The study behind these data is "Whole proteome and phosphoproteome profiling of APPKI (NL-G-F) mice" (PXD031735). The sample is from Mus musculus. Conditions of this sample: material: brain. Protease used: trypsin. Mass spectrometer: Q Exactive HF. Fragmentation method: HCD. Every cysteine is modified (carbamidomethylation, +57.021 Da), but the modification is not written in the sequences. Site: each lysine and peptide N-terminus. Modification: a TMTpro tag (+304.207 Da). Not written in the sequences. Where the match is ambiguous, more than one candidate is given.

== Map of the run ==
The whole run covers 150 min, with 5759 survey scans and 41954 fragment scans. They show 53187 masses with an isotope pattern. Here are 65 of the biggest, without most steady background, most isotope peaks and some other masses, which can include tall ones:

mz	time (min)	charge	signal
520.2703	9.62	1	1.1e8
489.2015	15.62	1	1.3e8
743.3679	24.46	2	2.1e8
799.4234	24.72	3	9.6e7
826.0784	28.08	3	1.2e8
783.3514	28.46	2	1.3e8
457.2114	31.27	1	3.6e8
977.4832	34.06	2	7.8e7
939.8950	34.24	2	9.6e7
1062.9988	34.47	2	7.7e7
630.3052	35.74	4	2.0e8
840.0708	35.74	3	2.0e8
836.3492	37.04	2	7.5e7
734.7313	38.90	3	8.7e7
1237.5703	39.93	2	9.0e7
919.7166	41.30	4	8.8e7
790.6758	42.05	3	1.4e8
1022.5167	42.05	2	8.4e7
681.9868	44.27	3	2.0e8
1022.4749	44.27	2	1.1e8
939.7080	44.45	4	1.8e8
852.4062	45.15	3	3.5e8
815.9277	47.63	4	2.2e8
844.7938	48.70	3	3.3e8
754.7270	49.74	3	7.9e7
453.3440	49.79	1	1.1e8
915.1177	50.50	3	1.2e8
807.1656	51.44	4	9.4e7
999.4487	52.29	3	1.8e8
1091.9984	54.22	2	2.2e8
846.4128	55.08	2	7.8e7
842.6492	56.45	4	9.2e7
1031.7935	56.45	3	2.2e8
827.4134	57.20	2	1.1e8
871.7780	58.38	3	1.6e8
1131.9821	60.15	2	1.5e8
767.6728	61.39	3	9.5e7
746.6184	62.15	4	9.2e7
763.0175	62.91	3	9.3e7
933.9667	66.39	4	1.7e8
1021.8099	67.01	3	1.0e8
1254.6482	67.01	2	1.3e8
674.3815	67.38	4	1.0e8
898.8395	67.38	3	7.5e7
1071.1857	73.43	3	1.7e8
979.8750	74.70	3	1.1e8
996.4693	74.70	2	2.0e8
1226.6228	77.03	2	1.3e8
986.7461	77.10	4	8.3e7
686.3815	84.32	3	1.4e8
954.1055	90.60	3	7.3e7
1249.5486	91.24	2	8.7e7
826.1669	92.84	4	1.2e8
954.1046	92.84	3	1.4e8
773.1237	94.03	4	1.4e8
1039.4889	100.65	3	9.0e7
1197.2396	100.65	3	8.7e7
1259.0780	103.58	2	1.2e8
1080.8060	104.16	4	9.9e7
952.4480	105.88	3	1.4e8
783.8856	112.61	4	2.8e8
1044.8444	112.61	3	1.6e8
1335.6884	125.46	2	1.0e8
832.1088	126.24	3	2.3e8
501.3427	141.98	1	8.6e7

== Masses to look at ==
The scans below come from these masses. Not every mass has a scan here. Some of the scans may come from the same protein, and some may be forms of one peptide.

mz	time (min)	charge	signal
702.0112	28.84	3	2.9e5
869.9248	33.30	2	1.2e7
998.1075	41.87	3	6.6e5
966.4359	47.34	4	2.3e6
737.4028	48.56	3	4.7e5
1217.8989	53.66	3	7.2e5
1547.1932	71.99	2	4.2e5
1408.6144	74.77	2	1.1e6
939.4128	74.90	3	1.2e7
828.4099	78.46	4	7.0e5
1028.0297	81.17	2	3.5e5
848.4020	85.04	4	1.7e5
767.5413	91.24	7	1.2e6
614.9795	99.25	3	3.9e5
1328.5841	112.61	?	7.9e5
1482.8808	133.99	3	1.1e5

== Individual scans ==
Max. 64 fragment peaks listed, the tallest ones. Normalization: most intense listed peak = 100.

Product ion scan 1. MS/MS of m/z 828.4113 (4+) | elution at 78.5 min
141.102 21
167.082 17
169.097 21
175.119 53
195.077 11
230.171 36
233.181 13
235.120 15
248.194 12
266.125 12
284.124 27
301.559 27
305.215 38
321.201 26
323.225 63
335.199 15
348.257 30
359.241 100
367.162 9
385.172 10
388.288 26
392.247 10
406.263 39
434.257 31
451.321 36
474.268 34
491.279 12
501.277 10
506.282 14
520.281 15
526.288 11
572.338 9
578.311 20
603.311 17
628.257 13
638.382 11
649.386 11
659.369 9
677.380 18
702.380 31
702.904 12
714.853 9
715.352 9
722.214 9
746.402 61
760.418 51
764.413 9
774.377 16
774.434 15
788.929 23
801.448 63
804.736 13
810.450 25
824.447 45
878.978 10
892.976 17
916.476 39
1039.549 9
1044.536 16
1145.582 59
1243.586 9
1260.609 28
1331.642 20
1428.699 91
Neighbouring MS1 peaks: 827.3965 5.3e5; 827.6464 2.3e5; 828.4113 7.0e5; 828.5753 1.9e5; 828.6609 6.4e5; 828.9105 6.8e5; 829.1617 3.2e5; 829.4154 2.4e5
Marked peaks:
  175.119 y1
  359.241 y3
  474.268 y4
  603.311 y5
  702.380 y6
  801.448 y7
  916.476 y8
  1044.536 y9
  1145.582 y10
  1260.609 y11
  1331.642 y12
  1428.699 y13
  714.853 y13^2+
  434.257 b1
  491.279 b2
  578.311 b3
  677.380 b4
  1243.586 y11-NH3
  774.377 y14-H2O^2+
  659.369 b4-H2O
  746.402 b5-H3PO4
  638.382 b7-H3PO4^2+
  702.904 b8-H3PO4^2+
  760.418 b9-H3PO4^2+
  788.929 b10-H3PO4^2+
  824.447 b11-H3PO4^2+
  892.976 b12-H3PO4^2+
  406.263 a1
  649.386 a4
  141.102 internal PA-CO
  169.097 internal PA
  235.120 internal HP
  266.125 internal GAH
  284.124 internal PAD
  385.172 internal PADT
  628.257 internal PADTQD
  774.434 internal PKED
  305.215 cleaved tag
  715.352 y13^2+ iso1
Possible peptides:
1. EGSVS(+79.97)PKEDGAHPADTQDVVEDALR | 99%
From: Thioredoxin-related transmembrane protein 4 (Tmx4, Q8C0L0)

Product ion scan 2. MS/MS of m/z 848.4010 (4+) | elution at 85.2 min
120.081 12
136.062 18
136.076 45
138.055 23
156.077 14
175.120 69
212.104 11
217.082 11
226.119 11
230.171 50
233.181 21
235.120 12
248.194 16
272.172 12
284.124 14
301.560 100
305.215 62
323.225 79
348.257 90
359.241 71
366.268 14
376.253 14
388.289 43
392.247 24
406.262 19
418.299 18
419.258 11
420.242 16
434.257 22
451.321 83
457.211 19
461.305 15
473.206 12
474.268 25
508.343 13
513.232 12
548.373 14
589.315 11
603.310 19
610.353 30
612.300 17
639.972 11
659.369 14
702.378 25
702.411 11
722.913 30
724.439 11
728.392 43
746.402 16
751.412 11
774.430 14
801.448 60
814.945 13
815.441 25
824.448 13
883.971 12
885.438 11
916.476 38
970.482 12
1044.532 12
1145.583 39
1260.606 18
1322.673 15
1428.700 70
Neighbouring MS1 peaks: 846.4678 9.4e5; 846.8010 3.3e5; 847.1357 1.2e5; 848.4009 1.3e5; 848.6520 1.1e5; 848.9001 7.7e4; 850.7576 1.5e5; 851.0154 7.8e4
Relative to scan 1, this peptide measures about 79.96 Da heavier. The peaks in common include that scan's y5, y6, y7, y8, y9, y10, y11 and y13.
Marked peaks:
  175.120 y1
  359.241 y3
  474.268 y4
  603.310 y5
  702.378 y6
  801.448 y7
  916.476 y8
  1044.532 y9
  1145.583 y10
  1260.606 y11
  1428.700 y13
  434.257 b1
  659.369 b4-H3PO4
  406.262 a1
  284.124 internal PAD
  513.232 internal PADTQ
  774.430 internal PKED
  305.215 cleaved tag
Possible peptides:
1. EGS(+79.97)VS(+79.97)PKEDGAHPADTQDVVEDALR | 99%
From: Thioredoxin-related transmembrane protein 4 (Tmx4, Q8C0L0)

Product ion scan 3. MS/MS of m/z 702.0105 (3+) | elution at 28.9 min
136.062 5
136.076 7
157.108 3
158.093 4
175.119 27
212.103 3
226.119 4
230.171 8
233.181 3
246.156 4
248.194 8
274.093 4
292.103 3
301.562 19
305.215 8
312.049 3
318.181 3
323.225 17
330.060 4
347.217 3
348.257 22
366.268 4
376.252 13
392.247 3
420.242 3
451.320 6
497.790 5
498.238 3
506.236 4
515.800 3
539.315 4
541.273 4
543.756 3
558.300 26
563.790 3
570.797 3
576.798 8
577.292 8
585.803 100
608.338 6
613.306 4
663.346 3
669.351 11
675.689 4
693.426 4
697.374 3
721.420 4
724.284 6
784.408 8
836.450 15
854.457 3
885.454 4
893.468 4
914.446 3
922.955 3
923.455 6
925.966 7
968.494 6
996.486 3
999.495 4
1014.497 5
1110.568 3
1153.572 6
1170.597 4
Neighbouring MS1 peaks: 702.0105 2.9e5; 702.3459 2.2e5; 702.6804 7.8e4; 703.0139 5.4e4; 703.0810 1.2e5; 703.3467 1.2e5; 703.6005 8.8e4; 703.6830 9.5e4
Marked peaks:
  175.119 y1
  246.156 y2
  558.300 y5
  1170.597 y11
  585.803 y11^2+
  376.252 b1
  539.315 b2
  157.108 y1-H2O
  158.093 y1-NH3
  541.273 y5-NH3
  697.374 y6-NH3
  784.408 y7-NH3
  885.454 y8-NH3
  999.495 y9-NH3
  1153.572 y11-NH3
  576.798 y11-H2O^2+
  577.292 y11-NH3^2+
  608.338 b3-H3PO4
  721.420 b4-H3PO4
  836.450 b5-H3PO4
  893.468 b6-H3PO4
  348.257 a1
  669.351 precursor-H3PO4^3+
  212.103 internal PN
  226.119 internal PQ
  136.076 Y immonium
  305.215 cleaved tag
Possible peptides:
1. AYS(+79.97)IDGPNTSRPQSAR | 95%
From: Erbin (Erbin, Q80TH2)

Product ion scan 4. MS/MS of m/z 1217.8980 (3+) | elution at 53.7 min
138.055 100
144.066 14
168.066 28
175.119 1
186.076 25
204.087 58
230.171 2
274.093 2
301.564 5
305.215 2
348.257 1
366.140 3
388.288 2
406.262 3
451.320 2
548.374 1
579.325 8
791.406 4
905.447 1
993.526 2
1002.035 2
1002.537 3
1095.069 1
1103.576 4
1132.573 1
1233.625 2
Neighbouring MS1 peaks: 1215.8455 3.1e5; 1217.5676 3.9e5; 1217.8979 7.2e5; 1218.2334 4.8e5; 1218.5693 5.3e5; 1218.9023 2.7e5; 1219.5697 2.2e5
Marked peaks:
  175.119 y1
  579.325 y4
  791.406 y6
  905.447 y7
  1132.573 y9
  1233.625 y10
  406.262 b1
  138.055 HexNAc fragment
  144.066 HexNAc fragment
  168.066 HexNAc-2H2O
  186.076 HexNAc-H2O
  204.087 HexNAc
  366.140 HexHexNAc
  1002.035 Y0^2+
  1103.576 Y1^2+
  305.215 cleaved tag
  1002.537 Y0^2+ iso1
Possible peptides:
1. THNLTNLNPDLQYR with an N-glycan of about 1648 Da, composition not settled, taking the precursor as the M+1 isotope peak | 90%
From: Neural cell adhesion molecule L1 (L1cam, P11627)

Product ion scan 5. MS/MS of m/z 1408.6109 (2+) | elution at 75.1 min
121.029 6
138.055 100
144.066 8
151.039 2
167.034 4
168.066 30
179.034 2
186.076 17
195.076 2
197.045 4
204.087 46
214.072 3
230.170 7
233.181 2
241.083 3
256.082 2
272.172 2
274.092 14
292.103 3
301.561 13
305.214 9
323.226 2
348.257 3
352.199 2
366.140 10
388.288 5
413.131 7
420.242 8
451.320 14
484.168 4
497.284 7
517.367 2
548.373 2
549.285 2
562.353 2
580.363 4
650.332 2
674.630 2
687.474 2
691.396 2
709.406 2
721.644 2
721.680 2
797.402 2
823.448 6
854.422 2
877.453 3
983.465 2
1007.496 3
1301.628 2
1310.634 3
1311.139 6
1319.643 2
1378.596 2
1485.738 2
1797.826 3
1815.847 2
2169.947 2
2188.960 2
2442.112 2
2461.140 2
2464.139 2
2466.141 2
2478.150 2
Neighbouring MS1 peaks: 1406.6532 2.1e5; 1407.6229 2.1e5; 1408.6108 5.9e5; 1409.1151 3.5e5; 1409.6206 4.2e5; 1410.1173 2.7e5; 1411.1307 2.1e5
Marked peaks:
  451.320 y1
  580.363 y2
  709.406 y3
  823.448 y4
  420.242 b1
  549.285 b2
  650.332 b3
  797.402 b4
  854.422 b5
  983.465 b6
  562.353 y2-H2O
  691.396 y3-H2O
  1007.496 y6-H3PO4
  305.214 cleaved tag
Possible peptides:
1. DETFGEYRS(+79.97)LES(+79.97)DNEEK | 50%
2. DETFGEY(+79.97)RSLES(+79.97)DNEEK | 35%
3. DETFGEY(+79.97)RS(+79.97)LESDNEEK | 5%
The site of the modification is ambiguous.
From: Neural cell adhesion molecule L1 (L1cam, P11627)

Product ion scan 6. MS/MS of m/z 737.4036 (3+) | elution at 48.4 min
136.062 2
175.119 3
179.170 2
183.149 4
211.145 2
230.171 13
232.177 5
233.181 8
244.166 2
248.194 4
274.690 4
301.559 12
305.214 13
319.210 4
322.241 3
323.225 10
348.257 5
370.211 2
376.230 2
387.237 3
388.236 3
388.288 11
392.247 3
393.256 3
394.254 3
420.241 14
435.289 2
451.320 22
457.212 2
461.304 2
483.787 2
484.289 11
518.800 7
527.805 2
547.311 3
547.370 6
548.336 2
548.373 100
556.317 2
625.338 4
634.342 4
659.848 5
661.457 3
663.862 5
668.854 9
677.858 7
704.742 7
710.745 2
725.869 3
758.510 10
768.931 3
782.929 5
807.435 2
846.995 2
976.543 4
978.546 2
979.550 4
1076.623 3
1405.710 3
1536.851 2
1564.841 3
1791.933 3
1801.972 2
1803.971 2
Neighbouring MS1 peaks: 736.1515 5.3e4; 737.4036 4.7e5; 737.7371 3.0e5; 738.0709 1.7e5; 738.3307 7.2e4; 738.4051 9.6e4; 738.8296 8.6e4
Marked peaks:
  451.320 y1
  548.373 y2
  274.690 y2^2+
  661.457 y3
  758.510 y4
  1076.623 y8
  420.241 b1
  484.289 b3^2+
  846.995 y11-H3PO4^2+
  518.800 b4-H3PO4^2+
  547.311 b5-H3PO4^2+
  634.342 b7-H3PO4^2+
  677.858 b8-H3PO4^2+
  1564.841 b10-H3PO4
  782.929 b10-H3PO4^2+
  392.247 a1
  704.742 precursor-H3PO4^3+
  183.149 internal PL-CO
  211.145 internal PL
  548.336 internal KD
  305.214 cleaved tag
Possible peptides:
1. DKDS(+79.97)GSSSPLPK | 70%
2. DKDSGSS(+79.97)SPLPK | 10%
3. DKDSGS(+79.97)SSPLPK | 10%
4. DKDSGSSS(+79.97)PLPK | 5%
The site of the modification is ambiguous.
From: Glucocorticoid-induced transcript 1 protein (Glcci1, Q8K3I9)

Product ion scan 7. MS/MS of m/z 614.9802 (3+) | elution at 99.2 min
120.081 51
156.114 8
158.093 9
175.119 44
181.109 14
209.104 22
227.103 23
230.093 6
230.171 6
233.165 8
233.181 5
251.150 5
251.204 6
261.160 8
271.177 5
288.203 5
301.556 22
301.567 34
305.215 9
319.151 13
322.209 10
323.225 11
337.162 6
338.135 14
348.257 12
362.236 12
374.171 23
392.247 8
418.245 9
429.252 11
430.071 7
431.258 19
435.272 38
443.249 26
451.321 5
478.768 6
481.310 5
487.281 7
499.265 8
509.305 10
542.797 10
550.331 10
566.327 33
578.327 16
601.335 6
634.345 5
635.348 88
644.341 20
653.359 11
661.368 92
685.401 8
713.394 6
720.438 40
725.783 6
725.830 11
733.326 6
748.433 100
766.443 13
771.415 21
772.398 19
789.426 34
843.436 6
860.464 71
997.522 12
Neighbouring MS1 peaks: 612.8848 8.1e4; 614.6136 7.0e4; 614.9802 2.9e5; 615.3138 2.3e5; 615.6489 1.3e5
Marked peaks:
  175.119 y1
  288.203 y2
  435.272 y3
  661.368 y5
  789.426 y6
  860.464 y7
  997.522 y8
  499.265 y8^2+
  362.236 b1
  733.326 b4
  158.093 y1-NH3
  271.177 y2-NH3
  418.245 y3-NH3
  644.341 y5-NH3
  771.415 y6-H2O
  772.398 y6-NH3
  843.436 y7-NH3
  431.258 b2-H3PO4
  578.327 b3-H3PO4
  635.348 b4-H3PO4
  748.433 b5-H3PO4
  443.249 b6-H3PO4^2+
  478.768 b7-H3PO4^2+
  542.797 b8-H3PO4^2+
  181.109 internal HA-CO
  209.104 internal HA
  227.103 internal PE
  233.165 internal FL-CO
  251.150 internal LH
  261.160 internal FL
  337.162 internal HAQ
  374.171 internal PEF
  120.081 F immonium
  305.215 cleaved tag
Possible peptides:
1. GS(+79.97)FGLHAQPEFLR | 99%
From: Membrane-associated phosphatidylinositol transfer protein 3 (Pitpnm3, Q3UHE1)

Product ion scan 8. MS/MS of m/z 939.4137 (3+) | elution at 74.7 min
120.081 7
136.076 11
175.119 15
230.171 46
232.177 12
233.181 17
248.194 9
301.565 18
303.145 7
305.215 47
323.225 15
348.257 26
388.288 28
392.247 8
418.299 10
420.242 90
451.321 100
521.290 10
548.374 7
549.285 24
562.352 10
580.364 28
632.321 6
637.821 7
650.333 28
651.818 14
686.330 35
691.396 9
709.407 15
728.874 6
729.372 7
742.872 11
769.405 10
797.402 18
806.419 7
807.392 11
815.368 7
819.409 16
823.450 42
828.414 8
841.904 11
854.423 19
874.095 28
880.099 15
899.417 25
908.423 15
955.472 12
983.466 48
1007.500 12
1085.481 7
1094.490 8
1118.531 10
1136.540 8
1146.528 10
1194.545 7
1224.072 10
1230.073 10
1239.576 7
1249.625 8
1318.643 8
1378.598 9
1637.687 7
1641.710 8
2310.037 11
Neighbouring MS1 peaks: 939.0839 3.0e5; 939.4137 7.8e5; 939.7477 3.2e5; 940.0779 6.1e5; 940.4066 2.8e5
Marked peaks:
  451.321 y1
  580.364 y2
  709.407 y3
  823.450 y4
  420.242 b1
  549.285 b2
  650.333 b3
  797.402 b4
  854.423 b5
  983.466 b6
  1146.528 b7
  651.818 b8^2+
  562.352 y2-H2O
  691.396 y3-H2O
  806.419 y4-NH3
  1007.500 y6-H3PO4
  1136.540 y7-H3PO4
  1249.625 y8-H3PO4
  1085.481 y15-H3PO4^2+
  632.321 b3-H2O
  686.330 b9-H3PO4^2+
  742.872 b10-H3PO4^2+
  807.392 b11-H3PO4^2+
  392.247 a1
  521.290 a2
  769.405 a4
  955.472 a6
  1118.531 a7
  120.081 F immonium
  136.076 Y immonium
  305.215 cleaved tag
Possible peptides:
1. DETFGEYRS(+79.97)LES(+79.97)DNEEK | 99%
From: Neural cell adhesion molecule L1 (L1cam, P11627)

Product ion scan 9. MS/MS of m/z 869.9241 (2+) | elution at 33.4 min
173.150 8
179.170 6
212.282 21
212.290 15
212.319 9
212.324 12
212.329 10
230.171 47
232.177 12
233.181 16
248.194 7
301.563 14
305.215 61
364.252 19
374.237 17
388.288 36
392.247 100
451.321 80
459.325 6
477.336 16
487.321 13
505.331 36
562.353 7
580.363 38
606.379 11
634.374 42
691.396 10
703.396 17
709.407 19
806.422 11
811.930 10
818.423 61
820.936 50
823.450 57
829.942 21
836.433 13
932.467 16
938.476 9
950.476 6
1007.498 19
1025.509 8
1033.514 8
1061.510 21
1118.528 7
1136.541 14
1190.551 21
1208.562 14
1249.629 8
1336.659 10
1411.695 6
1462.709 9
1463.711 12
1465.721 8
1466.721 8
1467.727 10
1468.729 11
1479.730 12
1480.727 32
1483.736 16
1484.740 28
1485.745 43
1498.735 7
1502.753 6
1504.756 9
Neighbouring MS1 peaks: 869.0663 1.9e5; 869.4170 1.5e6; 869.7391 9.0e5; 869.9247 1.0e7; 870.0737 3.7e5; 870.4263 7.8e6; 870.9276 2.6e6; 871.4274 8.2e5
Relative to scan 8, the neutral mass is about 1077.39 Da lighter. Recurring here: that scan's y1, y2, y3 and y4.
Marked peaks:
  451.321 y1
  580.363 y2
  709.407 y3
  823.450 y4
  938.476 y5
  392.247 b1
  505.331 b2
  634.374 b3
  562.353 y2-H2O
  691.396 y3-H2O
  806.422 y4-NH3
  1007.498 y6-H3PO4
  1136.541 y7-H3PO4
  1249.629 y8-H3PO4
  487.321 b2-H2O
  703.396 b4-H3PO4
  818.423 b5-H3PO4
  932.467 b6-H3PO4
  1061.510 b7-H3PO4
  1190.551 b8-H3PO4
  364.252 a1
  477.336 a2
  606.379 a3
  820.936 precursor-H3PO4^2+
  305.215 cleaved tag
Possible peptides:
1. SLES(+79.97)DNEEK | 99%
From: Neural cell adhesion molecule L1 (L1cam, P11627)

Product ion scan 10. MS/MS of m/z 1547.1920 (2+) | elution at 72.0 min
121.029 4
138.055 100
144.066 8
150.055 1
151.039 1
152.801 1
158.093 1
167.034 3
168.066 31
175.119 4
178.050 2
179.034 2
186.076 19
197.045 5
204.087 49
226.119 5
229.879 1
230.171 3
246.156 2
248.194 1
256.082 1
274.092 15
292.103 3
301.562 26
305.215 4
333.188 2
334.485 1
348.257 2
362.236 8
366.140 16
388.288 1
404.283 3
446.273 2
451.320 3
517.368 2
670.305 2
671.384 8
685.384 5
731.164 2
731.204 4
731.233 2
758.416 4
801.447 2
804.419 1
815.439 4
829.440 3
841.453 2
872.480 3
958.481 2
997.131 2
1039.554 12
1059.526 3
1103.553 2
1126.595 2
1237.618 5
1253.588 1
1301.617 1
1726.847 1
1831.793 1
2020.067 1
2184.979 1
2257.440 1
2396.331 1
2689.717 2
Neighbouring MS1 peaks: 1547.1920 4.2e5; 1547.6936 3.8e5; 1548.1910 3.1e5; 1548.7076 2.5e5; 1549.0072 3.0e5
Marked peaks:
  175.119 y1
  246.156 y2
  333.188 y3
  446.273 y4
  671.384 y6
  758.416 y7
  1103.553 y10
  362.236 b1
  685.384 b4
  829.440 b6
  958.481 b7
  1059.526 b8
  158.093 y1-NH3
  841.453 y8-CH4SO
  1039.554 y10-CH4SO
  1301.617 y12-H3PO4
  801.447 a6
  305.215 cleaved tag
Possible peptides:
1. GPPEGSETM(+15.99)PYIDES(+79.97)PTM(+15.99)SPQLSAR | 80%
2. GPPEGSETM(+15.99)PY(+79.97)IDESPTM(+15.99)SPQLSAR | 10%
The site of the modification is ambiguous.
From: Active breakpoint cluster region-related protein (Abr, Q5SSL4)

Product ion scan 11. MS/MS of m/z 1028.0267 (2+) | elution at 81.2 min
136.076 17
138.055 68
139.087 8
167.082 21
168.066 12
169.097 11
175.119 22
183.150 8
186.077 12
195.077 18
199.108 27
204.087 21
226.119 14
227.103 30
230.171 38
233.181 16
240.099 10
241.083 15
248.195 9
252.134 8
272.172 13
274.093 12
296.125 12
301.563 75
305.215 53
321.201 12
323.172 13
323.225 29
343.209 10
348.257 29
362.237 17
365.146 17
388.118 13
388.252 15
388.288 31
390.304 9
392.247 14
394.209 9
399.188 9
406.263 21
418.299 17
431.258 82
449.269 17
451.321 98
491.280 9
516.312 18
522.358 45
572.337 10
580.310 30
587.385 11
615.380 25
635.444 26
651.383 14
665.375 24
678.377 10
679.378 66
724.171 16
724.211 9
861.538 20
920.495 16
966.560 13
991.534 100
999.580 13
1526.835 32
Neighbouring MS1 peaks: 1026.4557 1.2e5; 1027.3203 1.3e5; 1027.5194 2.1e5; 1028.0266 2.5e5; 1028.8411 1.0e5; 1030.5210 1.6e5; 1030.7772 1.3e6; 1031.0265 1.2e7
Marked peaks:
  175.119 y1
  272.172 y2
  343.209 y3
  665.375 y6
  920.495 y9
  991.534 y10
  1526.835 y15
  362.237 b1
  431.258 b2-H3PO4
  966.560 b7-H3PO4
  323.172 internal PPQ
  394.209 internal PPQA
  305.215 cleaved tag
Possible peptides:
1. GS(+79.97)PPLLDAPASPPQAPR | 90%
From: Membrane-associated phosphatidylinositol transfer protein 3 (Pitpnm3, Q3UHE1)

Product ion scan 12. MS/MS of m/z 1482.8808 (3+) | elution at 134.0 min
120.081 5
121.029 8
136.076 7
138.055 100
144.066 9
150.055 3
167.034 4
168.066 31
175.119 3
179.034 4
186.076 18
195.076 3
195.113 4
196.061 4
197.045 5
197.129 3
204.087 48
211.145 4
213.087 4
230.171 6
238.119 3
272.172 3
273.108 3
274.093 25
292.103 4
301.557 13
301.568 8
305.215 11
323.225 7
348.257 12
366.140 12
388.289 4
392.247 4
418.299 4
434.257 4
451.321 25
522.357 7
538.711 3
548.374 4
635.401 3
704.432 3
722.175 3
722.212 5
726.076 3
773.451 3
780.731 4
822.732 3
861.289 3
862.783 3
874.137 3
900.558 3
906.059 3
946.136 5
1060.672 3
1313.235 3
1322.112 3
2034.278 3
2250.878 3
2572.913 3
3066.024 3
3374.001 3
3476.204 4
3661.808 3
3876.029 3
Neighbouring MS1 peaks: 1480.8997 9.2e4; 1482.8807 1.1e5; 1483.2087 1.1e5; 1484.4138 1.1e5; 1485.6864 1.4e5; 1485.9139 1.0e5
Marked peaks: -
Possible peptides: no peptide assigned

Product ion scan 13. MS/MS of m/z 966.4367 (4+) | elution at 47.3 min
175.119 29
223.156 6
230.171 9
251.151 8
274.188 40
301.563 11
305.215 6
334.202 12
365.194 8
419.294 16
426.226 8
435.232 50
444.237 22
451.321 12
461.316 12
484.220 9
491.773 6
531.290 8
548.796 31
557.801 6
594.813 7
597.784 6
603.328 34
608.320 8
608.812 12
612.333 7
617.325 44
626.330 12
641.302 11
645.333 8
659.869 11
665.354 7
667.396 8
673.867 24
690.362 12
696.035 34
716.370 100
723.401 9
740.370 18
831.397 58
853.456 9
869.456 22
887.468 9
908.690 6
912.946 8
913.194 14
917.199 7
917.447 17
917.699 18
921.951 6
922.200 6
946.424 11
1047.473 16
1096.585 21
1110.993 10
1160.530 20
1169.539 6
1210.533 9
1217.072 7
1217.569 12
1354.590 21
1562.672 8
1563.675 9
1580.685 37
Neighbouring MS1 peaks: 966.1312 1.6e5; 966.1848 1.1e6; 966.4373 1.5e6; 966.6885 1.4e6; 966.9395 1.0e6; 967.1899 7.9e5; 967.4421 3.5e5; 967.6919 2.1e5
Marked peaks:
  175.119 y1
  274.188 y2
  531.290 y4
  645.333 y5
  716.370 y6
  831.397 y7
  946.424 y8
  1047.473 y9
  1210.533 y10
  1354.590 y12
  1580.685 y14
  461.316 b1
  484.220 b5^2+
  597.784 b7^2+
  1562.672 y14-H2O
  1110.993 y20-H3PO4^2+
  1160.530 y21-H3PO4^2+
  1217.072 y22-H3PO4^2+
  667.396 b3-H3PO4
  334.202 b3-H3PO4^2+
  869.456 b5-H3PO4
  435.232 b5-H3PO4^2+
  491.773 b6-H3PO4^2+
  1096.585 b7-H3PO4
  548.796 b7-H3PO4^2+
  617.325 b8-H3PO4^2+
  673.867 b9-H3PO4^2+
  723.401 b10-H3PO4^2+
  223.156 internal HL-CO
  251.151 internal HL
  365.194 internal INH
  305.215 cleaved tag
  1217.569 y22-H3PO4^2+ iso1
  1563.675 y14-H2O iso1
Possible peptides:
1. RHS(+79.97)SDINHLVTQGRES(+79.97)PEGSYTDDANQEVR selected as M+1 | 85%
2. RHSS(+79.97)DINHLVTQGRES(+79.97)PEGSYTDDANQEVR selected as M+1 | 5%
3. RHS(+79.97)SDINHLVT(+79.97)QGRESPEGSYTDDANQEVR selected as M+1 | 5%
The site of the modification is ambiguous.
From: Formin-binding protein 1-like (Fnbp1l, Q8K012)

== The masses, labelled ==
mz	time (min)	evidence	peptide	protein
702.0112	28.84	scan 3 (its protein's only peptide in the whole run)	AYS(+79.97)IDGPNTSRPQSAR	Erbin (rests on one peptide)
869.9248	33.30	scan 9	SLES(+79.97)DNEEK	L1cam
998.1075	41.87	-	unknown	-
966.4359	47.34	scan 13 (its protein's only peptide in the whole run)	RHS(+79.97)SDINHLVTQGRES(+79.97)PEGSYTDDANQEVR selected as M+1 (site uncertain)	Fnbp1l (rests on one peptide)
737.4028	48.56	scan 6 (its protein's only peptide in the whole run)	DKDS(+79.97)GSSSPLPK (site uncertain)	Glcci1 (rests on one peptide)
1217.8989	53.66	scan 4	THNLTNLNPDLQYR with an N-glycan of about 1648 Da, composition not settled, taking the precursor as the M+1 isotope peak	L1cam
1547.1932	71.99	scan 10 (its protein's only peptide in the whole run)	GPPEGSETM(+15.99)PYIDES(+79.97)PTM(+15.99)SPQLSAR (site uncertain)	Abr (rests on one peptide)
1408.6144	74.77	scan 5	DETFGEYRS(+79.97)LES(+79.97)DNEEK (site uncertain)	L1cam
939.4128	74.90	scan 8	DETFGEYRS(+79.97)LES(+79.97)DNEEK	L1cam
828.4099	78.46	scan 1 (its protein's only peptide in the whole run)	EGSVS(+79.97)PKEDGAHPADTQDVVEDALR	Tmx4 (rests on one peptide)
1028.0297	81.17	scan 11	GS(+79.97)PPLLDAPASPPQAPR	Pitpnm3
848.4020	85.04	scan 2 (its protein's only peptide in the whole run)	EGS(+79.97)VS(+79.97)PKEDGAHPADTQDVVEDALR	Tmx4 (rests on one peptide)
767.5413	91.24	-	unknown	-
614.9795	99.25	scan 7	GS(+79.97)FGLHAQPEFLR	Pitpnm3
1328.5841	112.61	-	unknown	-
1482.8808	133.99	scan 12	unknown	-

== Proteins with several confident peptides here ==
- Scans 4, 5, 8 and 9: 3 peptides of Neural cell adhesion molecule L1 (L1cam, P11627). These scans cover residues 976-989 and 1173-1189 of its 1260 residues.
- Scans 7 and 11: 2 peptides of Membrane-associated phosphatidylinositol transfer protein 3 (Pitpnm3, Q3UHE1). These scans cover residues 494-510 and 906-918 of its 974 residues.